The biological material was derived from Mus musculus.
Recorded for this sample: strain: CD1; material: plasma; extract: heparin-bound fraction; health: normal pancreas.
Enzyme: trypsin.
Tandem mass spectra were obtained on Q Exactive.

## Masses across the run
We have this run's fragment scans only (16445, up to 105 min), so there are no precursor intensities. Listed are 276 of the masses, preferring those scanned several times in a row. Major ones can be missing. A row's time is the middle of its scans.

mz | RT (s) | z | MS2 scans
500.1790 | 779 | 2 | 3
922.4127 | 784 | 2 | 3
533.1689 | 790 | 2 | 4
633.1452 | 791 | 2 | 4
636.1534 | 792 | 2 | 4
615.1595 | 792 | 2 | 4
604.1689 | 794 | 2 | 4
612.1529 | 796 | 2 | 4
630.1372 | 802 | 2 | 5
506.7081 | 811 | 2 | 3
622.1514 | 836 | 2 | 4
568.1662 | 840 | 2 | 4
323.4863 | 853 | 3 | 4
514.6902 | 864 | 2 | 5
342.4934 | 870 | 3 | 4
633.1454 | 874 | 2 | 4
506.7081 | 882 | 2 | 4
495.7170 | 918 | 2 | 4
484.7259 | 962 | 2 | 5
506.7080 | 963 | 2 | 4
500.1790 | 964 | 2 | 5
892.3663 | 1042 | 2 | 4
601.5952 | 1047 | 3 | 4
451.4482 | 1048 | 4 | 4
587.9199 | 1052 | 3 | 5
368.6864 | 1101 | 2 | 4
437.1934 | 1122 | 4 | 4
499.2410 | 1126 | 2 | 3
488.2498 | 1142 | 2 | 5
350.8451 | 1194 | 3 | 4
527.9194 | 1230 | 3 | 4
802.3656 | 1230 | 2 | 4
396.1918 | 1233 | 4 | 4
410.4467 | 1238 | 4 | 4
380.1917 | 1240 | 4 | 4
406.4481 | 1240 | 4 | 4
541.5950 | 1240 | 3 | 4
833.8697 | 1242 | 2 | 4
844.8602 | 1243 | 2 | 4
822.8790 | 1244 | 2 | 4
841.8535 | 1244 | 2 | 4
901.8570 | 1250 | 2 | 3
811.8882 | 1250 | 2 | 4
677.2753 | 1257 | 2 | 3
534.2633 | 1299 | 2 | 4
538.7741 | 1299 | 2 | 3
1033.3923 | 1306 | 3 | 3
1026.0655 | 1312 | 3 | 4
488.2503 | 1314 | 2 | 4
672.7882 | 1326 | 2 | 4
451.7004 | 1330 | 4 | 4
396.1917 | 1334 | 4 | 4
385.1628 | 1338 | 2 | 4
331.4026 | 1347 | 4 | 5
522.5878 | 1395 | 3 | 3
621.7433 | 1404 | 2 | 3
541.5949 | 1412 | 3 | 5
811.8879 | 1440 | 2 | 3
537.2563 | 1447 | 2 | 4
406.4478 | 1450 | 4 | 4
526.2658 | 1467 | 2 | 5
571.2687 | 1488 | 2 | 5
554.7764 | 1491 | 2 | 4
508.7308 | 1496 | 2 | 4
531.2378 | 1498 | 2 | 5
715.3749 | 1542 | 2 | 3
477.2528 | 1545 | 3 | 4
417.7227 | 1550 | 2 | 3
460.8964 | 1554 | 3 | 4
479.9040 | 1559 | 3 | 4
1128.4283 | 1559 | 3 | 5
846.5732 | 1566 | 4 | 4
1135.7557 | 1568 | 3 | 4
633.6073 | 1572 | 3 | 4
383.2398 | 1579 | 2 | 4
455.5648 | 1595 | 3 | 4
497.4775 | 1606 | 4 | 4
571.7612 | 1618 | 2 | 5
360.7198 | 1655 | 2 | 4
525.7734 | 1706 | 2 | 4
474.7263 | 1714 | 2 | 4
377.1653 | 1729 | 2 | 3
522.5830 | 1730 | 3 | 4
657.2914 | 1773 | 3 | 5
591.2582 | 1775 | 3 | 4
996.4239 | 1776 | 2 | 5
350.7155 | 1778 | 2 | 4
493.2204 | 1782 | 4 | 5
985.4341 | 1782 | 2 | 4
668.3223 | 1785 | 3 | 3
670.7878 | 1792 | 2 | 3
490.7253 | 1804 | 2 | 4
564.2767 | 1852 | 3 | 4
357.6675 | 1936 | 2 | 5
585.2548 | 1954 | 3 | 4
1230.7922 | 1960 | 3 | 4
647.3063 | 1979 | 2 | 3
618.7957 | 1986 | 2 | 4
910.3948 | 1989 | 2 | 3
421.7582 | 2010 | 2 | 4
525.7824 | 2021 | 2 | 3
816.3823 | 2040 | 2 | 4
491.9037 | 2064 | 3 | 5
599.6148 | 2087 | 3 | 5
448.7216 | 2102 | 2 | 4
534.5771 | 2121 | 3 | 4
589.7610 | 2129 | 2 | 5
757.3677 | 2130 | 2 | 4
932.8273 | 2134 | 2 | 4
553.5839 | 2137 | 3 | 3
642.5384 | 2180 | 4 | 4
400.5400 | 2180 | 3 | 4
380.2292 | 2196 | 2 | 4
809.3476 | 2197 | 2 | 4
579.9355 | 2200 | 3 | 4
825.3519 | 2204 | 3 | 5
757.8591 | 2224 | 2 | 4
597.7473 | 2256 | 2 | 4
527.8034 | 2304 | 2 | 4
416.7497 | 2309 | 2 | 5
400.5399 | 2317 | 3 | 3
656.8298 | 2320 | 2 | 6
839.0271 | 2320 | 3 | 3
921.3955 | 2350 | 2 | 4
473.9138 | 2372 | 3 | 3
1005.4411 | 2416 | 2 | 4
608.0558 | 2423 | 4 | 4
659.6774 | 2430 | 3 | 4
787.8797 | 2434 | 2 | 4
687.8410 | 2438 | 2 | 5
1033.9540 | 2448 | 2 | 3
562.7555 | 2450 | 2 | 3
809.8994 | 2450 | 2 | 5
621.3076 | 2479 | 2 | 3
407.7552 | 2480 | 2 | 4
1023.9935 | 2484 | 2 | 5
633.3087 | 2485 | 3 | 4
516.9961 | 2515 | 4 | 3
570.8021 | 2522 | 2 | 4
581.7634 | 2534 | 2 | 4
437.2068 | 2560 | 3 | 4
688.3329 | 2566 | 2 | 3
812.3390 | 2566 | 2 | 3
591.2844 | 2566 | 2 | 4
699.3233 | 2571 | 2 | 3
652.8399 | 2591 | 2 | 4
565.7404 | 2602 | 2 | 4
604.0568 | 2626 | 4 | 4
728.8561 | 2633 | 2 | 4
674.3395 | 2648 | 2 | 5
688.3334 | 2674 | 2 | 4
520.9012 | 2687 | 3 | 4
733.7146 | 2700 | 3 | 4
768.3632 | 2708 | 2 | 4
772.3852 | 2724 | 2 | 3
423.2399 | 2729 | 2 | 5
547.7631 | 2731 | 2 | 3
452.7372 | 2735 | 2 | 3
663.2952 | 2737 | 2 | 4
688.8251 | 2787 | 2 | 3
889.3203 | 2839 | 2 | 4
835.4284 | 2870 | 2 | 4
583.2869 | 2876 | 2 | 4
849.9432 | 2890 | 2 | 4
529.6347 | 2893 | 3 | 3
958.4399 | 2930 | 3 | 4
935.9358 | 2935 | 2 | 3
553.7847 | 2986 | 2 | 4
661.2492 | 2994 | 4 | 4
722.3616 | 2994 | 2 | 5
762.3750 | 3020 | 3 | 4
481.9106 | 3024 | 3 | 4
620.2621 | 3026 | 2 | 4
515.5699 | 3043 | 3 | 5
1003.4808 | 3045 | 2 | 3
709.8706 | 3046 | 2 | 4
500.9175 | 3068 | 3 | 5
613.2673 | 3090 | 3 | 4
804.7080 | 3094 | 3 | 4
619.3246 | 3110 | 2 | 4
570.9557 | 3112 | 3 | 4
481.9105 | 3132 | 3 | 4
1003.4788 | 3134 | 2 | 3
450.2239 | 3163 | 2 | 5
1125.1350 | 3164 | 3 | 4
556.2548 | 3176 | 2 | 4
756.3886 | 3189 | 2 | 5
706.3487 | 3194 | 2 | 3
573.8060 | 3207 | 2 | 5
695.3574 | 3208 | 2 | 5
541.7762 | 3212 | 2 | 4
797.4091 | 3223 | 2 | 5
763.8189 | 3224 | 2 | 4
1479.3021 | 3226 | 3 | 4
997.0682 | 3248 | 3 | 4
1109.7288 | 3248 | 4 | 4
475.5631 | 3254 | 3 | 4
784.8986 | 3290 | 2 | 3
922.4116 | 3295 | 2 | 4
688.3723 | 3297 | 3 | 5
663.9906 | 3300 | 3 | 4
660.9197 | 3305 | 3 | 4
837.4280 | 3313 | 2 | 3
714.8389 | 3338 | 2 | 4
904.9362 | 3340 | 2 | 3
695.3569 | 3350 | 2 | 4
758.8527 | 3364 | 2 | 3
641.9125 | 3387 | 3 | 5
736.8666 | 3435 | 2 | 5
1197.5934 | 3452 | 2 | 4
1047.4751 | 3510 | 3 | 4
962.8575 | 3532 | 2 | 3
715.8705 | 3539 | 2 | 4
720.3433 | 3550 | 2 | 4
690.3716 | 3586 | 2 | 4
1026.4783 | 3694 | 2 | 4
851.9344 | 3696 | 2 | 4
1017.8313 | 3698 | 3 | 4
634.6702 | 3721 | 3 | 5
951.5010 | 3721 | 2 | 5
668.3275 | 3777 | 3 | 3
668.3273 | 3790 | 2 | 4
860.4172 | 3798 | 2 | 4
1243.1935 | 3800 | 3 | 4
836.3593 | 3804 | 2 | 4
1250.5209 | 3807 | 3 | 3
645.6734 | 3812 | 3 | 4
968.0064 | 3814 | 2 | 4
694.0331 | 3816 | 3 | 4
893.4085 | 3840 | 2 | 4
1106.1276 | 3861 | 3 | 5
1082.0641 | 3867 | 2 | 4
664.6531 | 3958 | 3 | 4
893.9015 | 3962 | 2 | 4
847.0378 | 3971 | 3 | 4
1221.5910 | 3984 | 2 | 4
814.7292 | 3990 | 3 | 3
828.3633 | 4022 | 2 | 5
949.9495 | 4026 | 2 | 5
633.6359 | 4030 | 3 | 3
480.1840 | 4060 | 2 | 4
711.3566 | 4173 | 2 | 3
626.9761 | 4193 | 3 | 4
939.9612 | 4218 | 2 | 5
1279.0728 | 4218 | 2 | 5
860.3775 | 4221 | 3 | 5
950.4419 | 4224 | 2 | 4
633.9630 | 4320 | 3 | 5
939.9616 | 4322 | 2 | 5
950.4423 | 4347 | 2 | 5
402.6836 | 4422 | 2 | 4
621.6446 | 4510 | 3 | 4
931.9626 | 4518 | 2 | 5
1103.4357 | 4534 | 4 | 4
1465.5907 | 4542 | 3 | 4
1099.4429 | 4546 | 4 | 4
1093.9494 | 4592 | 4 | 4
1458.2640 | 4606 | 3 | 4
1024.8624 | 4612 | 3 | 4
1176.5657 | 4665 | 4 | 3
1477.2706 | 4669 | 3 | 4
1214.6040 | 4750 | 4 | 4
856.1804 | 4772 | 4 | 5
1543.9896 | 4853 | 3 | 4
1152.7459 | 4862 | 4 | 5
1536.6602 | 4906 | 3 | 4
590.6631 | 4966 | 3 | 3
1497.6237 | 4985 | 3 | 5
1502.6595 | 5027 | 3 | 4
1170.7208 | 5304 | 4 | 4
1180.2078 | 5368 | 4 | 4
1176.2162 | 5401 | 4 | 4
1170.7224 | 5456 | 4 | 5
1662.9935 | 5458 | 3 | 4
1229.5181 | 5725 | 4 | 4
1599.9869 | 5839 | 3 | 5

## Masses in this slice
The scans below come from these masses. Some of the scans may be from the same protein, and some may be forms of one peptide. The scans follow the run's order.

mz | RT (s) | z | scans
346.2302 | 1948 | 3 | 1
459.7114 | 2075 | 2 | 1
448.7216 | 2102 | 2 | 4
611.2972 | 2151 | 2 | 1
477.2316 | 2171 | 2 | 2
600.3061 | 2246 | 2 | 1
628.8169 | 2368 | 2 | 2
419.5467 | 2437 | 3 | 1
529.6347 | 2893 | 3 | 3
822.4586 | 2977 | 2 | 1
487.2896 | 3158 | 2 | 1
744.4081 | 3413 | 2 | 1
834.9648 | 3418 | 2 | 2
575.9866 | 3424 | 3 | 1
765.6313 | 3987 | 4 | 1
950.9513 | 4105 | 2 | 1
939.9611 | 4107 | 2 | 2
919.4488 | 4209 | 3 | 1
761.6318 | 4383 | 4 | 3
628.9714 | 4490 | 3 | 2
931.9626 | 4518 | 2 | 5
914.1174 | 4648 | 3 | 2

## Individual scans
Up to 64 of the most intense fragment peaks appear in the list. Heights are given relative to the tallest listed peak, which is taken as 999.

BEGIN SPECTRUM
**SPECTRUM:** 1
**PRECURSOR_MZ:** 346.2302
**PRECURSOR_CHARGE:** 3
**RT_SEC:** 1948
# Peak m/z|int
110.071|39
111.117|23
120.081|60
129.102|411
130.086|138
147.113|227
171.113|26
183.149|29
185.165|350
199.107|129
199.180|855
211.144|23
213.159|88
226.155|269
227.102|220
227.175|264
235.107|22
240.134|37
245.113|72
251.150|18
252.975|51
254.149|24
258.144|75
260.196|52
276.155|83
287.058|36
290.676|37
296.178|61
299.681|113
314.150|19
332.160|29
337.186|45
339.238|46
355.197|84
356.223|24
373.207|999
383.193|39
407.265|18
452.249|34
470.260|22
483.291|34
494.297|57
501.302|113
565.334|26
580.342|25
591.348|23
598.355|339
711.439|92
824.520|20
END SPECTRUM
Rank 1: VLILPKPEK
Match probability: 0.99
Source protein: Antithrombin-III (Serpinc1, P32261)
Peaks accounted for:
373.207: y(3)+
199.180: internal LI-CO
129.102: y(1)-H2O+
185.165: a(2)+
598.355: y(5)+
226.155: internal PK
227.175: internal LI
147.113: y(1)+
227.102: internal PE
130.086: y(1)-NH3+
199.107: internal PE-CO
501.302: y(4)+
299.681: y(5)++
711.439: y(6)+
213.159: b(2)+
355.197: y(3)-H2O+
276.155: y(2)+
258.144: y(2)-H2O+
339.238: internal LPK
290.676: y(5)-H2O++
452.249: internal PKPE
483.291: y(4)-H2O+
183.149: internal LP-CO
580.342: y(5)-H2O+
356.223: y(6)++
211.144: internal LP
824.520: y(7)+

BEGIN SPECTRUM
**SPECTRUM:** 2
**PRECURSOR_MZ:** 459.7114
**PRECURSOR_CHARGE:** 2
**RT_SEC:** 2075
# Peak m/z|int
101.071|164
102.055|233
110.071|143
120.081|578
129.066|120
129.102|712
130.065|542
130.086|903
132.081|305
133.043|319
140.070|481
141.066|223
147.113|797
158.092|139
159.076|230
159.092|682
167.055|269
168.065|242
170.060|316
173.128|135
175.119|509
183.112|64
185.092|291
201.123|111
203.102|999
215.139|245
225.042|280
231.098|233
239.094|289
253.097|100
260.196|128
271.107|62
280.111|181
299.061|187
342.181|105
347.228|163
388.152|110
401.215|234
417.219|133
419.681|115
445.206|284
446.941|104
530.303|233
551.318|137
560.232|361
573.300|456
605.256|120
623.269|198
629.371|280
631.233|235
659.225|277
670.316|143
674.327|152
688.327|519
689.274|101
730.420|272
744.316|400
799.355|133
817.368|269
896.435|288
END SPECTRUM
Rank 1: TEDGFSLK and a sodium ion in place of a proton (+21.982 Da), position not fixed by the fragments
Match probability: 0.90
Source protein: Antithrombin-III (Serpinc1, P32261)
Peaks accounted for:
203.102: a(2)+
130.086: y(1)-NH3+
147.113: y(1)+
129.102: y(1)-H2O+
120.081: F immonium
688.327: y(6)+
659.225: b(6)+
817.368: y(7)+
631.233: a(6)+
231.098: b(2)+
102.055: E immonium
347.228: y(3)+
670.316: y(6)-H2O+
551.318: y(5)+
799.355: y(7)-H2O+
260.196: y(2)+

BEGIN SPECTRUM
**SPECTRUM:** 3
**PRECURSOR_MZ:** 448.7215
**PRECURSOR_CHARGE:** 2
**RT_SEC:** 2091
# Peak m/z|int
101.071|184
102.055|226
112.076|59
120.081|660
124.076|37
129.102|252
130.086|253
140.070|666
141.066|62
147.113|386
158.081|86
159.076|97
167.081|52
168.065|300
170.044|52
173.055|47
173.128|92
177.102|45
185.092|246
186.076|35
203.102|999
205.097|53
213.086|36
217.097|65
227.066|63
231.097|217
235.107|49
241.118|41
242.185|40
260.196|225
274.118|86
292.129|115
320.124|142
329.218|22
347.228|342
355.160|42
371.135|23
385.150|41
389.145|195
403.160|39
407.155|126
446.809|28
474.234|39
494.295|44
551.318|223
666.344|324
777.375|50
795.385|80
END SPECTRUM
Against scan 2, this peptide measures about 21.98 Da lighter. Recurring here: that scan's b(2)+, y(1)+, y(2)+, y(3)+ and y(5)+. Moved by the same mass: that scan's y(6)+ to 666.344, y(7)+ to 795.385.
Rank 1: TEDGFSLK
Match probability: 0.99
Source protein: Antithrombin-III (Serpinc1, P32261)
Peaks accounted for:
203.102: a(2)+
120.081: F immonium
147.113: y(1)+
347.228: y(3)+
666.344: y(6)+
130.086: y(1)-NH3+
129.102: y(1)-H2O+
102.055: E immonium
260.196: y(2)+
551.318: y(5)+
231.097: b(2)+
320.124: internal DGF
407.155: internal DGFS
292.129: internal GFS
274.118: internal GFS-H2O
795.385: y(7)+
217.097: internal FS-H2O
205.097: internal GF
777.375: y(7)-H2O+
235.107: internal FS
173.055: internal DG
177.102: internal GF-CO
494.295: y(4)+
242.185: y(2)-H2O+
213.086: b(2)-H2O+
329.218: y(3)-H2O+

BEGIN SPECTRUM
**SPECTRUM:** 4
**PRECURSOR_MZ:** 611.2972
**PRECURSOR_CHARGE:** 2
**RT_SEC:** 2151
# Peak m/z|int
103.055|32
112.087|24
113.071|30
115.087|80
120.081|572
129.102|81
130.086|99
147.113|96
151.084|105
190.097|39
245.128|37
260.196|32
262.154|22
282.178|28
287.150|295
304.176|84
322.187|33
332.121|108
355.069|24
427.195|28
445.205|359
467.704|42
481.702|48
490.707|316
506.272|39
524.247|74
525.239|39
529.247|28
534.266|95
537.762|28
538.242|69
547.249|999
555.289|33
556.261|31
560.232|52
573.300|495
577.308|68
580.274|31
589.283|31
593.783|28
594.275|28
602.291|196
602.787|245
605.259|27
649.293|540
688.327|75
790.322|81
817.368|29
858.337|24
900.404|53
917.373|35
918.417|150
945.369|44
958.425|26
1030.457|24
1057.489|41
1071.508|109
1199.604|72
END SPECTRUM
Rank 1: no reliable match

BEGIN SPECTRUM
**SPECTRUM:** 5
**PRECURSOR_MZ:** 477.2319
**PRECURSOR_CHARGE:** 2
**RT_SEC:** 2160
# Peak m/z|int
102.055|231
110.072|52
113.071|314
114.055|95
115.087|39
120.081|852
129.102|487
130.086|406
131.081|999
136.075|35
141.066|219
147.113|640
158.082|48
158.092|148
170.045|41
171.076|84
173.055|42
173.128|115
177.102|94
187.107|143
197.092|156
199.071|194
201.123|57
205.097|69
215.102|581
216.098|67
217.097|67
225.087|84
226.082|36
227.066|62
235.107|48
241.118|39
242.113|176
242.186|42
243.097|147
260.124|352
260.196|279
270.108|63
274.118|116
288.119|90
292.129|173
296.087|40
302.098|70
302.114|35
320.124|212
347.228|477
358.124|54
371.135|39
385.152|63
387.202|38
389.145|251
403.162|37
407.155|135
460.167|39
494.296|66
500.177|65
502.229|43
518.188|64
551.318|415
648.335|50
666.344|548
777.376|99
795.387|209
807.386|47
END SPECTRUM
Compared with scan 3, this peptide measures about 57.02 Da heavier. The peaks in common include scan 3's y(1)+, y(2)+, y(3)+, y(4)+, y(5)+, y(6)+ and y(7)+. Shifted by that mass: scan 3's b(2)+ to 288.119.
Rank 1: (cam)-TEDGFSLK
Match probability: 0.90
Source protein: Antithrombin-III (Serpinc1, P32261)
Peaks accounted for:
131.081: a(1)+
120.081: F immonium
147.113: y(1)+
666.344: y(6)+
129.102: y(1)-H2O+
347.228: y(3)+
551.318: y(5)+
130.086: y(1)-NH3+
260.124: a(2)+
260.196: y(2)+
102.055: E immonium
320.124: internal DGF
795.387: y(7)+
292.129: internal GFS
407.155: internal DGFS
274.118: internal GFS-H2O
173.128: internal SL-CO
777.376: y(7)-H2O+
177.102: internal GF-CO
288.119: b(2)+
302.098: internal EDG
205.097: internal GF
217.097: internal FS-H2O
494.296: y(4)+
270.108: b(2)-H2O+
201.123: internal SL
648.335: y(6)-H2O+
235.107: internal FS
242.186: y(2)-H2O+
173.055: internal DG
460.167: b(4)+

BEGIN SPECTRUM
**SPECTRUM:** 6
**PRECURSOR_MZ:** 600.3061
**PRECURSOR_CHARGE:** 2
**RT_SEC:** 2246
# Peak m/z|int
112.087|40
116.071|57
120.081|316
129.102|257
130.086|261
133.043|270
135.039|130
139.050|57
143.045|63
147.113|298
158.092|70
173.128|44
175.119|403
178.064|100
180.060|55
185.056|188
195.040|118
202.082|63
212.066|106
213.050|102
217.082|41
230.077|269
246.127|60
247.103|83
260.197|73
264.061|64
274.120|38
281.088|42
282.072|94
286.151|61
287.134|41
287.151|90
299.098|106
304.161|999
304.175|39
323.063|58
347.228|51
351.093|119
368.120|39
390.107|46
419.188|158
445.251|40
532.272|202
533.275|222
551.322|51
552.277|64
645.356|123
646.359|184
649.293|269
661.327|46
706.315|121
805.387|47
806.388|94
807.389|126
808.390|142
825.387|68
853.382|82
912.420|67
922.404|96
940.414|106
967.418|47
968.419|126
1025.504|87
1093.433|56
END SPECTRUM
Compared with scan 5, this peptide measures about 246.15 Da heavier. Recurring here: scan 5's y(1)+, y(2)+, y(3)+ and y(5)+. Shifted by that mass: that scan's b(4)+ to 706.315 (b(6)+ here).
Rank 1: FRTEDGFSLK
Match probability: 0.99
Source protein: Antithrombin-III (Serpinc1, P32261)
Peaks accounted for:
120.081: F immonium
147.113: y(1)+
649.293: b(5)+
130.086: y(1)-NH3+
129.102: y(1)-H2O+
706.315: b(6)+
940.414: b(8)+
922.404: b(8)-H2O+
287.151: b(2)-NH3+
853.382: b(7)+
260.197: y(2)+
825.387: a(7)+
912.420: a(8)+
347.228: y(3)+
551.322: y(5)+
112.087: R-NH3 immonium
304.175: b(2)+

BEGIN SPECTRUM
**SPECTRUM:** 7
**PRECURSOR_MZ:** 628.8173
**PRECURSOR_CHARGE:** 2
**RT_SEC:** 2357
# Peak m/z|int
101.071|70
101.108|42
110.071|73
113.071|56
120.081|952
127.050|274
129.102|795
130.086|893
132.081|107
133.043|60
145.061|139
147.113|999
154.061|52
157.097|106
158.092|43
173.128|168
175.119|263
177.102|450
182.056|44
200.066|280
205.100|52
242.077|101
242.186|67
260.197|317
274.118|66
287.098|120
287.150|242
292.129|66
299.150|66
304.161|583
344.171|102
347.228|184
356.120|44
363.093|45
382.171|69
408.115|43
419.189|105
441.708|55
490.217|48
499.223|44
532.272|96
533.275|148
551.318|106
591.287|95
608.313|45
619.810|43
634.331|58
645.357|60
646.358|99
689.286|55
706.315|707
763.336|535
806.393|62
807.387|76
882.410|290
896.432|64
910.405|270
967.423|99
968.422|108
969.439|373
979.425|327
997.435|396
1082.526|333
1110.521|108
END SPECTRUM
Relative to scan 6, the neutral mass is about 57.02 Da heavier. The peaks in common include that scan's y(1)+, y(2)+, y(3)+ and y(5)+. Moved by the same mass: that scan's b(5)+ to 706.315, b(6)+ to 763.336, b(7)+ to 910.405, b(8)+ to 997.435.
Rank 1: (cam)-FRTEDGFSLK
Match probability: 0.65
Competing matches: something else (prob. 0.35)
Source protein: Antithrombin-III (Serpinc1, P32261), if the peptide is right
Peaks accounted for:
147.113: y(1)+
120.081: F immonium
130.086: y(1)-NH3+
129.102: y(1)-H2O+
706.315: b(5)+
763.336: b(6)+
177.102: a(1)+
997.435: b(8)+
969.439: a(8)+
1082.526: a(9)+
979.425: b(8)-H2O+
260.197: y(2)+
882.410: a(7)+
910.405: b(7)+
347.228: y(3)+
1110.521: b(9)+
551.318: y(5)+
344.171: b(2)-NH3+
591.287: b(4)+
382.171: b(6)++
242.186: y(2)-H2O+
274.118: internal GFS-H2O
292.129: internal GFS
896.432: y(8)+
689.286: b(5)-NH3+
490.217: b(8)-H2O++
499.223: b(8)++
619.810: parent-H2O++
101.108: K immonium

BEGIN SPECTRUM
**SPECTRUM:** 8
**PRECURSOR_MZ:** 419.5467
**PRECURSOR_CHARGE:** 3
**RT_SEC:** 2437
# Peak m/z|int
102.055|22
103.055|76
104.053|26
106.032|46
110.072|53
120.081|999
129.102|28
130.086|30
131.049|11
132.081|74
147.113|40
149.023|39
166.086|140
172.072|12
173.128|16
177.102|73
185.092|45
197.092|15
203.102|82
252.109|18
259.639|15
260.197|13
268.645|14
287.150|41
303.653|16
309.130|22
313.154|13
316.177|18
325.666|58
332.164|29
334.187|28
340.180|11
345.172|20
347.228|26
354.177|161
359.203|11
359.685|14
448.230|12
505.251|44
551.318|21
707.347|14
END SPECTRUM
Rank 1: (cam)-FRTEDGFSLK
Match probability: 0.15
Competing matches: FRTE(cam)DGFSLK (prob. 0.15); FRTED(cam)GFSLK (prob. 0.05); something else (prob. 0.65)
The doubt is over which residue is modified.
Source protein: Antithrombin-III (Serpinc1, P32261), if the peptide is right
Peaks accounted for, taking the likeliest candidate:
120.081: F immonium
177.102: a(1)+
147.113: y(1)+
130.086: y(1)-NH3+
129.102: y(1)-H2O+
347.228: y(3)+
102.055: E immonium
551.318: y(5)+
260.197: y(2)+

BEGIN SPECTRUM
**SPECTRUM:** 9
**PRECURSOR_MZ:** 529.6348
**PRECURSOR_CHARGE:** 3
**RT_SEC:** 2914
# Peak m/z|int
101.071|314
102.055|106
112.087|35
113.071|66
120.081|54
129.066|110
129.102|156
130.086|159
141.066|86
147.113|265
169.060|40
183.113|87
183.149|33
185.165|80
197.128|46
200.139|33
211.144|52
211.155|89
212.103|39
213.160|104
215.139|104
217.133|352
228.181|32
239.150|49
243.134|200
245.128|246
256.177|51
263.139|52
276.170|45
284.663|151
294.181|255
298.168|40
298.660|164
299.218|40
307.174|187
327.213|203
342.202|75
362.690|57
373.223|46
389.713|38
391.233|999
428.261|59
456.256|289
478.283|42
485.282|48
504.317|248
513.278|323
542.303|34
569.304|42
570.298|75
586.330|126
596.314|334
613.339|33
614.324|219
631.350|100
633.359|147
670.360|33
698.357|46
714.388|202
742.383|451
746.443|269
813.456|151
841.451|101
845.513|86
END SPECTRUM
Rank 1: RVAEGTQVLELPFK
Match probability: 0.99
Source protein: Antithrombin-III (Serpinc1, P32261)
Peaks accounted for:
391.233: y(3)+
742.383: b(7)+
217.133: internal PF-CO
596.314: b(6)-H2O+
513.278: b(5)+
101.071: Q immonium
456.256: b(4)+
746.443: y(6)+
147.113: y(1)+
294.181: y(2)+
504.317: y(4)+
245.128: internal PF
614.324: b(6)+
327.213: b(3)+
714.388: a(7)+
243.134: internal LE
298.660: b(6)-H2O++
130.086: y(1)-NH3+
129.102: y(1)-H2O+
813.456: a(8)+
633.359: y(5)+
586.330: a(6)+
102.055: E immonium
213.160: internal VL
215.139: internal LE-CO
841.451: b(8)+
845.513: y(7)+
185.165: internal VL-CO
342.202: internal VLE
428.261: a(4)+
362.690: b(7)-H2O++
120.081: b(2)-NH3++
211.144: internal LP
256.177: b(2)+
239.150: b(2)-NH3+
485.282: a(5)+
373.223: y(3)-H2O+
276.170: y(2)-H2O+
478.283: y(8)-H2O++
299.218: a(3)+
112.087: R-NH3 immonium
183.149: internal LP-CO
228.181: a(2)+

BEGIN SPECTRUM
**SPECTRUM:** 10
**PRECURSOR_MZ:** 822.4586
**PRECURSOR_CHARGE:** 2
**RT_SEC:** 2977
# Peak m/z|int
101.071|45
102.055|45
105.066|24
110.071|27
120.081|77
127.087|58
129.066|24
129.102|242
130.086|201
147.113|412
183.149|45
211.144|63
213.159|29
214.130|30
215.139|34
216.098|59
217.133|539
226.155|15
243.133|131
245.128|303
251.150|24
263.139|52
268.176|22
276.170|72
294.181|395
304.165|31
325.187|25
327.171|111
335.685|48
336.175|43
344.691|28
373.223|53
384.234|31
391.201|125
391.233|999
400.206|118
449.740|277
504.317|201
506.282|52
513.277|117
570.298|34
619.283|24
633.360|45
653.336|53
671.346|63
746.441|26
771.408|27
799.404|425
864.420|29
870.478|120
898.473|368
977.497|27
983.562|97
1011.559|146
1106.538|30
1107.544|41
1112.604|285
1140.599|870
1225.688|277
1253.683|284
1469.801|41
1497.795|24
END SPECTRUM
Relative to scan 9, the neutral mass is about 57.02 Da heavier. Shared peaks include scan 9's y(1)+, y(2)+, y(3)+, y(4)+, y(5)+ and y(6)+. Moved by the same mass: that scan's b(3)+ to 384.234, b(4)+ to 513.277, b(5)+ to 570.298, b(6)+ to 671.346, b(7)+ to 799.404.
Rank 1: (cam)-RVAEGTQVLELPFK
Match probability: 0.75
Competing matches: something else (prob. 0.25)
Source protein: Antithrombin-III (Serpinc1, P32261), if the peptide is right
Peaks accounted for:
391.233: y(3)+
1140.599: b(10)+
217.133: internal PF-CO
799.404: b(7)+
147.113: y(1)+
294.181: y(2)+
898.473: b(8)+
245.128: internal PF
1112.604: a(10)+
1253.683: b(11)+
1225.688: a(11)+
449.740: b(8)++
129.102: y(1)-H2O+
504.317: y(4)+
130.086: y(1)-NH3+
1011.559: b(9)+
243.133: internal LE
391.201: b(7)-H2O++
870.478: a(8)+
400.206: b(7)++
513.277: b(4)+
983.562: a(9)+
120.081: F immonium
276.170: y(2)-H2O+
671.346: b(6)+
211.144: internal LP
653.336: b(6)-H2O+
373.223: y(3)-H2O+
506.282: b(9)++
101.071: Q immonium
633.360: y(5)+
102.055: E immonium
183.149: internal LP-CO
1469.801: a(13)+
570.298: b(5)+
215.139: internal LE-CO
384.234: b(3)+
214.130: b(1)+
213.159: internal VL
771.408: a(7)+
746.441: y(6)+
1497.795: b(13)+

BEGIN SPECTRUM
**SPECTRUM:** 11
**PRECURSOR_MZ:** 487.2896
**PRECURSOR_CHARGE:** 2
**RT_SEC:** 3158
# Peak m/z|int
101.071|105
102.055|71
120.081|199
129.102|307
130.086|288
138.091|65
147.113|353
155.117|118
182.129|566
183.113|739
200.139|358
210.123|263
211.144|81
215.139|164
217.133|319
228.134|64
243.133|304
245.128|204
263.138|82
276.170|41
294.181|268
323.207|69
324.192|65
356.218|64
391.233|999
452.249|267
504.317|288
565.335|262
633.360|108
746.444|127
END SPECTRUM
Compared with scan 9, the neutral mass is about 613.32 Da lighter. The peaks in common include scan 9's y(1)+, y(2)+, y(3)+, y(4)+, y(5)+ and y(6)+. Shifted by that mass: scan 9's b(8)+ to 228.134 (b(2)+ here).
Rank 1: QVLELPFK
Match probability: 0.99
Source protein: Antithrombin-III (Serpinc1, P32261)
Peaks accounted for:
391.233: y(3)+
200.139: a(2)+
147.113: y(1)+
217.133: internal PF-CO
129.102: y(1)-H2O+
243.133: internal LE
130.086: y(1)-NH3+
504.317: y(4)+
294.181: y(2)+
452.249: b(4)-H2O+
210.123: b(2)-H2O+
565.335: b(5)-H2O+
245.128: internal PF
120.081: F immonium
215.139: internal LE-CO
746.444: y(6)+
633.360: y(5)+
101.071: a(1)+
211.144: internal LP
102.055: E immonium
323.207: b(3)-H2O+
324.192: b(3)-NH3+
356.218: internal LEL
228.134: b(2)+
276.170: y(2)-H2O+

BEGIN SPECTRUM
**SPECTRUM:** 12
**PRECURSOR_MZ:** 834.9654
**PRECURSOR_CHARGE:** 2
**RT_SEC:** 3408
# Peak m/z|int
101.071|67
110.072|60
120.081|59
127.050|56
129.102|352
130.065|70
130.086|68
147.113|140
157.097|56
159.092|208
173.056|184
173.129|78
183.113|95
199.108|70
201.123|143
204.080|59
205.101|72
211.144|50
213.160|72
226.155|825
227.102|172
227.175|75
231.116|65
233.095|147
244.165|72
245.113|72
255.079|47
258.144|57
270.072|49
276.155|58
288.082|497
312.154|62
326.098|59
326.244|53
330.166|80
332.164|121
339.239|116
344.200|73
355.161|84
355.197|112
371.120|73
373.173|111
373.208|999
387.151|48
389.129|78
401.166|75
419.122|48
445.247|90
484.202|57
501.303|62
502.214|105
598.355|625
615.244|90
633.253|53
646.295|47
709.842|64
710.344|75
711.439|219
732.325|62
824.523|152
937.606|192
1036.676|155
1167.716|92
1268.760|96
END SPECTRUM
Compared with scan 1, the neutral mass is about 632.25 Da heavier. The peaks in common include that scan's y(1)+, y(2)+, y(3)+, y(4)+, y(5)+, y(6)+ and y(7)+.
Rank 1: GDDITMVLILPKPEK
Match probability: 0.99
Source protein: Antithrombin-III (Serpinc1, P32261)
Peaks accounted for:
373.208: y(3)+
226.155: internal PK
598.355: y(5)+
288.082: b(3)+
129.102: y(1)-H2O+
711.439: y(6)+
937.606: y(8)+
173.056: b(2)+
227.102: internal PE
1036.676: y(9)+
824.523: y(7)+
233.095: internal TM
147.113: y(1)+
332.164: internal TMV
339.239: internal LPK
355.197: y(3)-H2O+
373.173: a(4)+
502.214: b(5)+
1268.760: y(11)+
1167.716: y(10)+
445.247: internal ITMV
615.244: b(6)-H2O+
330.166: internal DIT
401.166: b(4)+
227.175: internal LI
344.200: internal MVL
205.101: internal TM-CO
213.160: internal VL
199.108: internal PE-CO
130.086: y(1)-NH3+
231.116: internal MV
732.325: b(7)+
312.154: internal DIT-H2O
501.303: y(4)+
276.155: y(2)+
258.144: y(2)-H2O+
484.202: b(5)-H2O+
633.253: b(6)+
326.244: internal VLI
211.144: internal LP
270.072: b(3)-H2O+

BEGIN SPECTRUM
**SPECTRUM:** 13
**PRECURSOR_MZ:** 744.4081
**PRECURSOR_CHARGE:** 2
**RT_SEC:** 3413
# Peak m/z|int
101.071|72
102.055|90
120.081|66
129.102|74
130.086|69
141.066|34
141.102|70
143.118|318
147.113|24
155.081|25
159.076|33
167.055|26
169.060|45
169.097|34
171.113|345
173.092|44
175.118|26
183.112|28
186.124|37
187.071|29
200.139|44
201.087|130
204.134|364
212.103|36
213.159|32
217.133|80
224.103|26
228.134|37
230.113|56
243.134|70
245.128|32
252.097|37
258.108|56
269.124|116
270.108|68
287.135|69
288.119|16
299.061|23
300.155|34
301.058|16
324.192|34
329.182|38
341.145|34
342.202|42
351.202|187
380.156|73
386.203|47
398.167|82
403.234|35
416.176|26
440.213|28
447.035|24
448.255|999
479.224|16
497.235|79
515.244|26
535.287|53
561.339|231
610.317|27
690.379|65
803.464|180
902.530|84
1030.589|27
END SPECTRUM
Rank 1: unassigned

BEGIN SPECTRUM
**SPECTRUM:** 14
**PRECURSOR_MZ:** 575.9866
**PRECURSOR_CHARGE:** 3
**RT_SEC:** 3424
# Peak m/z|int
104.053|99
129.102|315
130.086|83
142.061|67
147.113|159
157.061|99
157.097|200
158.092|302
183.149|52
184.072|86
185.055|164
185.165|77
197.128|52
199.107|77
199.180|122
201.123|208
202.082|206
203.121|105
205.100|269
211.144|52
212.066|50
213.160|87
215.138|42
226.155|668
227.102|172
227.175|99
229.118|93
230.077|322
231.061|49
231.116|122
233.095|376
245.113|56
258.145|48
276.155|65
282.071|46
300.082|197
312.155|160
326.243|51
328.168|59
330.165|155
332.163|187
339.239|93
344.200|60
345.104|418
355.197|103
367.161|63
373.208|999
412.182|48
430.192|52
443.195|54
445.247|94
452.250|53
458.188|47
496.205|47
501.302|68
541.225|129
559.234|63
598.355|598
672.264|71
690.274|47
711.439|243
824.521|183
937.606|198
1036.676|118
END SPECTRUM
Compared with scan 12, this peptide measures about 57.02 Da heavier. Recurring here: scan 12's y(2)+, y(3)+, y(4)+, y(5)+, y(6)+, y(7)+, y(8)+ and y(9)+. Shifted by that mass: that scan's b(2)+ to 230.077, b(3)+ to 345.104, b(4)+ to 458.188, b(5)+ to 559.234, b(6)+ to 690.274.
Rank 1: (cam)-GDDITMVLILPKPEK
Match probability: 0.75
Competing matches: something else (prob. 0.25)
Source protein: Antithrombin-III (Serpinc1, P32261), if the peptide is right
Peaks accounted for:
373.208: y(3)+
226.155: internal PK
598.355: y(5)+
345.104: b(3)+
233.095: internal TM
230.077: b(2)+
129.102: y(1)-H2O+
205.100: internal TM-CO
711.439: y(6)+
201.123: internal DI-CO
202.082: a(2)+
937.606: y(8)+
332.163: internal TMV
824.521: y(7)+
227.102: internal PE
312.155: internal DIT-H2O
147.113: y(1)+
330.165: internal DIT
541.225: b(5)-H2O+
231.116: internal MV
199.180: internal LI-CO
1036.676: y(9)+
203.121: internal MV-CO
355.197: y(3)-H2O+
227.175: internal LI
104.053: M immonium
445.247: internal ITMV
339.239: internal LPK
229.118: internal DI
213.160: internal VL
130.086: y(1)-NH3+
185.165: internal VL-CO
199.107: internal PE-CO
672.264: b(6)-H2O+
501.302: y(4)+
276.155: y(2)+
559.234: b(5)+
344.200: internal MVL
452.250: internal PKPE
183.149: internal LP-CO
430.192: a(4)+
197.128: internal IT-H2O
211.144: internal LP
326.243: internal VLI
212.066: b(2)-H2O+
231.061: internal DD
258.145: y(2)-H2O+
690.274: b(6)+
458.188: b(4)+
215.138: internal IT

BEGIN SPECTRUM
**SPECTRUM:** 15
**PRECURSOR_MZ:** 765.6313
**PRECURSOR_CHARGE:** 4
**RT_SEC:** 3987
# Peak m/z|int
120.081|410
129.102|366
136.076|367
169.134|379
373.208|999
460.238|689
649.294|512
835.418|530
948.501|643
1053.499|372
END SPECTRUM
Rank 1: FRTEDGFSLKEQLQDM(ox)GLIDLFSPEK
Match probability: 0.60
Competing matches: something else (prob. 0.40)
Source protein: Antithrombin-III (Serpinc1, P32261), if the peptide is right
Peaks accounted for:
373.208: y(3)+
460.238: y(4)+
948.501: y(8)+
835.418: y(7)+
649.294: b(5)+
120.081: F immonium
1053.499: b(9)+
129.102: y(1)-H2O+

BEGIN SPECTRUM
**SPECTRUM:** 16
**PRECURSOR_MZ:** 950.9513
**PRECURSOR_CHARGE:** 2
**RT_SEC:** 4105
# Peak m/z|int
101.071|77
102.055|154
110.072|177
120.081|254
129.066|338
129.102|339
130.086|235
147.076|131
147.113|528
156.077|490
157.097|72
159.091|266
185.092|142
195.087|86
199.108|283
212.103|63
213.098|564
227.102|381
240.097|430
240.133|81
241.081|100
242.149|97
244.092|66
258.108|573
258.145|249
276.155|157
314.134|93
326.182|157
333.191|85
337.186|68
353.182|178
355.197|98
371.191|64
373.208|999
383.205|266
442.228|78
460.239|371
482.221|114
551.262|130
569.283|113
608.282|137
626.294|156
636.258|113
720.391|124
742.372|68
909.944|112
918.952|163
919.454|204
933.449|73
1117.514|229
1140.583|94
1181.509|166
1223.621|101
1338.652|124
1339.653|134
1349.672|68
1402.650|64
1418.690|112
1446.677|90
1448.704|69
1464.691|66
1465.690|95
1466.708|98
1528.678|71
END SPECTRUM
Rank 1: EQLQDM(ox)GLIDLFSPEK with a sodium ion in place of a proton (+21.982 Da); the site is not settled
Match probability: 0.90
Source protein: Antithrombin-III (Serpinc1, P32261)
Peaks accounted for:
373.208: y(3)+
258.108: b(2)+
147.113: y(1)+
240.097: b(2)-H2O+
227.102: internal PE
460.239: y(4)+
129.102: y(1)-H2O+
199.108: internal PE-CO
120.081: F immonium
258.145: y(2)-H2O+
130.086: y(1)-NH3+
1117.514: b(10)-CH4SO+
919.454: parent-CH4SO++ M+1
353.182: b(3)-H2O+
1181.509: b(10)+
918.952: parent-CH4SO++
276.155: y(2)+
102.055: a(1)+
185.092: internal SP
1339.653: y(12)-CH4SO+ M+1
720.391: y(6)+
1338.652: y(12)-CH4SO+
482.221: b(4)-NH3+
1223.621: y(11)-CH4SO+
241.081: b(2)-NH3+
1466.708: y(13)-CH4SO+
355.197: y(3)-H2O+
242.149: internal QL
1465.690: b(13)-CH4SO+ M+1
1140.583: y(10)+
314.134: internal SPE
442.228: y(4)-H2O+
101.071: Q immonium
157.097: internal SP-CO
1464.691: b(13)-CH4SO+
244.092: internal QD
371.191: b(3)+
1402.650: y(12)+

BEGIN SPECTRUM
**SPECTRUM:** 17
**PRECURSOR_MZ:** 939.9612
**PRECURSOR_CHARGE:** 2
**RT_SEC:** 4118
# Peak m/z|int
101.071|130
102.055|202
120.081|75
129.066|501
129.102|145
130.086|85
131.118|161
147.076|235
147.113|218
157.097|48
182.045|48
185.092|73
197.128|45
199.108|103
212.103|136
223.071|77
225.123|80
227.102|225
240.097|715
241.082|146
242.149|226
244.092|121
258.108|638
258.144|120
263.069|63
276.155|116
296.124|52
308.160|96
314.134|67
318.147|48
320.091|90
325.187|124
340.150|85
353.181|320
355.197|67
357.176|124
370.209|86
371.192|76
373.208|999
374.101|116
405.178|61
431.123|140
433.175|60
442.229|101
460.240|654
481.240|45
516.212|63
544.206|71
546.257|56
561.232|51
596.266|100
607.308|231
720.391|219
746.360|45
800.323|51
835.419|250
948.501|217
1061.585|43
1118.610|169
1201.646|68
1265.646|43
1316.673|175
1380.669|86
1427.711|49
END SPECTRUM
Relative to scan 16, the neutral mass is about 21.98 Da lighter. Recurring here: that scan's b(2)+, b(3)+, y(1)+, y(2)+, y(3)+, y(4)+ and y(6)+. Shifted by that mass: scan 16's y(10)+ to 1118.610, y(12)+ to 1380.669.
Rank 1: EQLQDM(ox)GLIDLFSPEK
Match probability: 0.99
Source protein: Antithrombin-III (Serpinc1, P32261)
Peaks accounted for:
373.208: y(3)+
240.097: b(2)-H2O+
460.240: y(4)+
258.108: b(2)+
353.181: b(3)-H2O+
835.419: y(7)+
607.308: y(5)+
242.149: internal QL
227.102: internal PE
720.391: y(6)+
147.113: y(1)+
948.501: y(8)+
102.055: a(1)+
1316.673: y(12)-CH4SO+
1118.610: y(10)+
241.082: b(2)-NH3+
129.102: y(1)-H2O+
101.071: Q immonium
357.176: internal LQD
244.092: internal QD
258.144: y(2)-H2O+
276.155: y(2)+
199.108: internal PE-CO
442.229: y(4)-H2O+
596.266: b(5)-H2O+
320.091: internal DM(ox)G
1380.669: y(12)+
370.209: internal QLQ
130.086: y(1)-NH3+
371.192: b(3)+
120.081: F immonium
185.092: internal SP
1201.646: y(11)-CH4SO+
355.197: y(3)-H2O+
314.134: internal SPE
263.069: internal DM(ox)
433.175: internal DM(ox)GL
296.124: internal SPE-H2O
800.323: b(7)-H2O+
318.147: internal M(ox)GL
157.097: internal SP-CO
481.240: b(4)-H2O+
746.360: y(13)-NH3++
1265.646: y(11)+
1061.585: y(9)+

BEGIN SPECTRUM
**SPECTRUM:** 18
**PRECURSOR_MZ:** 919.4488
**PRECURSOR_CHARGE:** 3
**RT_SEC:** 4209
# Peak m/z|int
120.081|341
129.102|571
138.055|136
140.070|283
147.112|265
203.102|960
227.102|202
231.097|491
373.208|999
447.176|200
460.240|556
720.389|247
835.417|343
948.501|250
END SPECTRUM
Relative to scan 17, this peptide measures about 877.42 Da heavier. Shared peaks include that scan's y(1)+, y(3)+, y(4)+, y(6)+, y(7)+ and y(8)+.
Rank 1: TEDGFSLKEQLQDM(ox)GLIDLFSPEK
Match probability: 0.90
Source protein: Antithrombin-III (Serpinc1, P32261)
Peaks accounted for:
373.208: y(3)+
203.102: a(2)+
129.102: y(1)-H2O+
460.240: y(4)+
231.097: b(2)+
835.417: y(7)+
120.081: F immonium
147.112: y(1)+
948.501: y(8)+
720.389: y(6)+
227.102: internal PE

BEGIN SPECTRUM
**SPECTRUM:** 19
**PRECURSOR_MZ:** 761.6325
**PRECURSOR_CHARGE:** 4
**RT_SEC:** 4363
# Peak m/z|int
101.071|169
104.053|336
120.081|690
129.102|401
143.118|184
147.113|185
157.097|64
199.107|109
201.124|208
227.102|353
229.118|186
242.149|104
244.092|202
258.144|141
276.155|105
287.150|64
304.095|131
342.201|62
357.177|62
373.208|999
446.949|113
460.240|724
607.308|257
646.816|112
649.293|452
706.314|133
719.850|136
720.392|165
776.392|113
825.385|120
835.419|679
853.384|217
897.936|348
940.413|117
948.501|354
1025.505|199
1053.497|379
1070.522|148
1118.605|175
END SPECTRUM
Compared with scan 6, the neutral mass is about 1843.90 Da heavier. The peaks in common include that scan's b(5)+, b(6)+, b(7)+, b(8)+ and y(1)+.
Rank 1: FRTEDGFSLKEQLQDMGLIDLFSPEK
Match probability: 0.99
Source protein: Antithrombin-III (Serpinc1, P32261)
Peaks accounted for:
373.208: y(3)+
460.240: y(4)+
120.081: F immonium
835.419: y(7)+
649.293: b(5)+
129.102: y(1)-H2O+
1053.497: b(9)+
948.501: y(8)+
227.102: internal PE
897.936: b(15)++
104.053: M immonium
607.308: y(5)+
853.384: b(7)+
201.124: internal SL
244.092: internal QD
1025.505: a(9)+
229.118: internal ID
147.113: y(1)+
1118.605: y(10)+
101.071: Q immonium
720.392: y(6)+
258.144: y(2)-H2O+
719.850: b(12)++
706.314: b(6)+
304.095: internal DMG
825.385: a(7)+
940.413: b(8)+
776.392: b(13)++
646.816: b(11)-H2O++
199.107: internal PE-CO
276.155: y(2)+
242.149: internal QL
287.150: b(2)-NH3+
342.201: internal LID
357.177: internal LQD

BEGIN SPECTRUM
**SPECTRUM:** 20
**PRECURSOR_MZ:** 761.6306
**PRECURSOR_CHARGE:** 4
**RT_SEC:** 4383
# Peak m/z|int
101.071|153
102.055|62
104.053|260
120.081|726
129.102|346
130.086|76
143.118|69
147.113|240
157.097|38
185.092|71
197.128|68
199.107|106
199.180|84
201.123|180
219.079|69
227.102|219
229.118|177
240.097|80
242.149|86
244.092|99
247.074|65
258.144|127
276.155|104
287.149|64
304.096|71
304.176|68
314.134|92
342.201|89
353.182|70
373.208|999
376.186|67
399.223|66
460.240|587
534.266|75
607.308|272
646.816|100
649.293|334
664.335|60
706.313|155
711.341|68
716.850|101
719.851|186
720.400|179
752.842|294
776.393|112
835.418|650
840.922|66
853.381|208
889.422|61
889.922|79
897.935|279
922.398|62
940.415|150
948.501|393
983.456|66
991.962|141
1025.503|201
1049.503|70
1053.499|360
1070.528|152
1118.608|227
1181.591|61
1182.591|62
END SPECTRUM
Same precursor as scan 19 and at about the same time. The peaks in common include scan 19's y(1)+, y(2)+, y(3)+, y(4)+, y(5)+, y(7)+, y(8)+ and y(10)+.
Rank 1: FRTEDGFSLKEQLQDMGLIDLFSPEK
Match probability: 0.99
Source protein: Antithrombin-III (Serpinc1, P32261)
Peaks accounted for:
373.208: y(3)+
120.081: F immonium
835.418: y(7)+
460.240: y(4)+
948.501: y(8)+
1053.499: b(9)+
129.102: y(1)-H2O+
649.293: b(5)+
897.935: b(15)++
607.308: y(5)+
104.053: M immonium
147.113: y(1)+
1118.608: y(10)+
227.102: internal PE
853.381: b(7)+
1025.503: a(9)+
719.851: b(12)++
201.123: internal SL
229.118: internal ID
706.313: b(6)+
101.071: Q immonium
940.415: b(8)+
991.962: b(17)++
258.144: y(2)-H2O+
776.393: b(13)++
199.107: internal PE-CO
276.155: y(2)+
646.816: b(11)-H2O++
244.092: internal QD
314.134: internal SPE
342.201: internal LID
242.149: internal QL
889.922: b(15)-NH3++ M+1
130.086: y(1)-NH3+
534.266: b(4)+
304.096: internal DMG
185.092: internal SP
219.079: internal DM-CO
304.176: b(2)+
711.341: b(12)-NH3++
376.186: internal DLF
983.456: b(17)-NH3++
399.223: internal GLID
247.074: internal DM
287.149: b(2)-NH3+
922.398: b(8)-H2O+
1182.591: b(10)+ M+1
102.055: E immonium
1181.591: b(10)+
889.422: b(15)-NH3++
157.097: internal SP-CO

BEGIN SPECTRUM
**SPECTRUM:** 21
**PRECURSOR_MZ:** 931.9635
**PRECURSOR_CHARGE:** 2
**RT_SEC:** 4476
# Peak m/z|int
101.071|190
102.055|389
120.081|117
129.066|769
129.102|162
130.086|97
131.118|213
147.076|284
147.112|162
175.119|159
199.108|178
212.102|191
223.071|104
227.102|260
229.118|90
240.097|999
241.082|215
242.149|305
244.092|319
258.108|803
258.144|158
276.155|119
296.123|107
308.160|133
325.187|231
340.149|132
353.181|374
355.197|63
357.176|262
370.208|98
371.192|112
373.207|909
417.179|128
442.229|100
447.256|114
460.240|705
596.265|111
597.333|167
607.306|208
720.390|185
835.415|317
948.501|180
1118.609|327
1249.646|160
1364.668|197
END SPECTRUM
Relative to scan 17, this peptide measures about 16.00 Da lighter. The peaks in common include that scan's y(2)+, y(3)+, y(4)+, y(5)+, y(6)+, y(7)+, y(8)+ and y(10)+. Shifted by that mass: scan 17's y(11)+ to 1249.646, y(12)+ to 1364.668.
Rank 1: EQLQDMGLIDLFSPEK
Match probability: 0.99
Source protein: Antithrombin-III (Serpinc1, P32261)
Peaks accounted for:
240.097: b(2)-H2O+
373.207: y(3)+
258.108: b(2)+
460.240: y(4)+
102.055: a(1)+
353.181: b(3)-H2O+
1118.609: y(10)+
244.092: internal QD
835.415: y(7)+
242.149: internal QL
357.176: internal LQD
227.102: internal PE
241.082: b(2)-NH3+
607.306: y(5)+
1364.668: y(12)+
101.071: Q immonium
720.390: y(6)+
948.501: y(8)+
199.108: internal PE-CO
147.112: y(1)+
129.102: y(1)-H2O+
1249.646: y(11)+
258.144: y(2)-H2O+
417.179: internal DMGL
276.155: y(2)+
120.081: F immonium
371.192: b(3)+
596.265: b(5)-H2O+
442.229: y(4)-H2O+
370.208: internal QLQ
130.086: y(1)-NH3+
229.118: internal ID
355.197: y(3)-H2O+

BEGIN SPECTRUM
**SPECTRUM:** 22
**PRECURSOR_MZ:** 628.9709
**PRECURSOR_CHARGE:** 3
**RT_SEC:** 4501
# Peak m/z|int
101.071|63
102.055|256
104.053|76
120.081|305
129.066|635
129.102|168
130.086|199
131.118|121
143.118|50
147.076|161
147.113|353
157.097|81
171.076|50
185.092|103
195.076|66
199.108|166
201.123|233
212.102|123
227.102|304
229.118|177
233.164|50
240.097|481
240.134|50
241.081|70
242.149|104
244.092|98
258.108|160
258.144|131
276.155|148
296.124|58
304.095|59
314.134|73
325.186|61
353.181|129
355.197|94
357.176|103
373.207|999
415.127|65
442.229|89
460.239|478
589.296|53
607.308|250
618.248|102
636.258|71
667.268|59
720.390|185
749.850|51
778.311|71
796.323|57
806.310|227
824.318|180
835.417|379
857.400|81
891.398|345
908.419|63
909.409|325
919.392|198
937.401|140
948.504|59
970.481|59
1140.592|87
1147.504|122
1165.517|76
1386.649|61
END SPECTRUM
Rank 1: no reliable match

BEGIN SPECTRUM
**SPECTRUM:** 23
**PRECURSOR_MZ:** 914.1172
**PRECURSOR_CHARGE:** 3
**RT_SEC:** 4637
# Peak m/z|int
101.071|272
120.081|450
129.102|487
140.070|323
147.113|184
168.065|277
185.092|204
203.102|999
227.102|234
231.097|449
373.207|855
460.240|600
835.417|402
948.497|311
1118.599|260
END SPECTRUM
Compared with scan 18, the neutral mass is about 15.99 Da lighter. Shared peaks include scan 18's b(2)+, y(1)+, y(3)+, y(4)+, y(7)+ and y(8)+.
Rank 1: TEDGFSLKEQLQDMGLIDLFSPEK
Match probability: 0.90
Source protein: Antithrombin-III (Serpinc1, P32261)
Peaks accounted for:
203.102: a(2)+
373.207: y(3)+
460.240: y(4)+
129.102: y(1)-H2O+
120.081: F immonium
231.097: b(2)+
835.417: y(7)+
948.497: y(8)+
101.071: Q immonium
1118.599: y(10)+
227.102: internal PE
185.092: internal SP
147.113: y(1)+

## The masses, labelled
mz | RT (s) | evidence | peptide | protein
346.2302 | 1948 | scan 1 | VLILPKPEK | Serpinc1
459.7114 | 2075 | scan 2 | TEDGFSLK + a sodium ion in place of a proton (+21.982 Da) (site open) | Serpinc1
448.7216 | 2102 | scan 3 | TEDGFSLK | Serpinc1
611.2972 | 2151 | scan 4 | unassigned | -
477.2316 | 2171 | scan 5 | (cam)-TEDGFSLK | Serpinc1
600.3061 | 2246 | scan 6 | FRTEDGFSLK | Serpinc1
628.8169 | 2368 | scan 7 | (cam)-FRTEDGFSLK (uncertain) | Serpinc1, if the peptide is right
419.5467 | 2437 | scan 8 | (cam)-FRTEDGFSLK (only a guess) | Serpinc1, if the peptide is right
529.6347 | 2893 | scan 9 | RVAEGTQVLELPFK | Serpinc1
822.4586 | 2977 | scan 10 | (cam)-RVAEGTQVLELPFK (uncertain) | Serpinc1, if the peptide is right
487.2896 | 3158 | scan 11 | QVLELPFK | Serpinc1
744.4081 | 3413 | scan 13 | unassigned | -
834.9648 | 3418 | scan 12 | GDDITMVLILPKPEK | Serpinc1
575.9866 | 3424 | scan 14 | (cam)-GDDITMVLILPKPEK (uncertain) | Serpinc1, if the peptide is right
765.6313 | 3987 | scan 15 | FRTEDGFSLKEQLQDM(ox)GLIDLFSPEK (uncertain) | Serpinc1, if the peptide is right
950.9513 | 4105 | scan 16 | EQLQDM(ox)GLIDLFSPEK plus a sodium ion in place of a proton (+21.982 Da), site not determined | Serpinc1
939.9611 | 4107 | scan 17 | EQLQDM(ox)GLIDLFSPEK | Serpinc1
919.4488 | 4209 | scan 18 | TEDGFSLKEQLQDM(ox)GLIDLFSPEK | Serpinc1
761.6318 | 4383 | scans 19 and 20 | FRTEDGFSLKEQLQDMGLIDLFSPEK | Serpinc1
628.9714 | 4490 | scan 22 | unassigned | -
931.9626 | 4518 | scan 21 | EQLQDMGLIDLFSPEK | Serpinc1
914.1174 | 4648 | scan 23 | TEDGFSLKEQLQDMGLIDLFSPEK | Serpinc1

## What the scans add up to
- Scans 1, 2, 3, 5, 6, 9, 11, 12, 16, 17, 18, 19, 20, 21 and 23: 9 peptides of Antithrombin-III (Serpinc1, P32261). These scans cover residues 295-323 and 356-381 of its 465 residues. Scans 7, 8, 10, 14 and 15 may belong here too.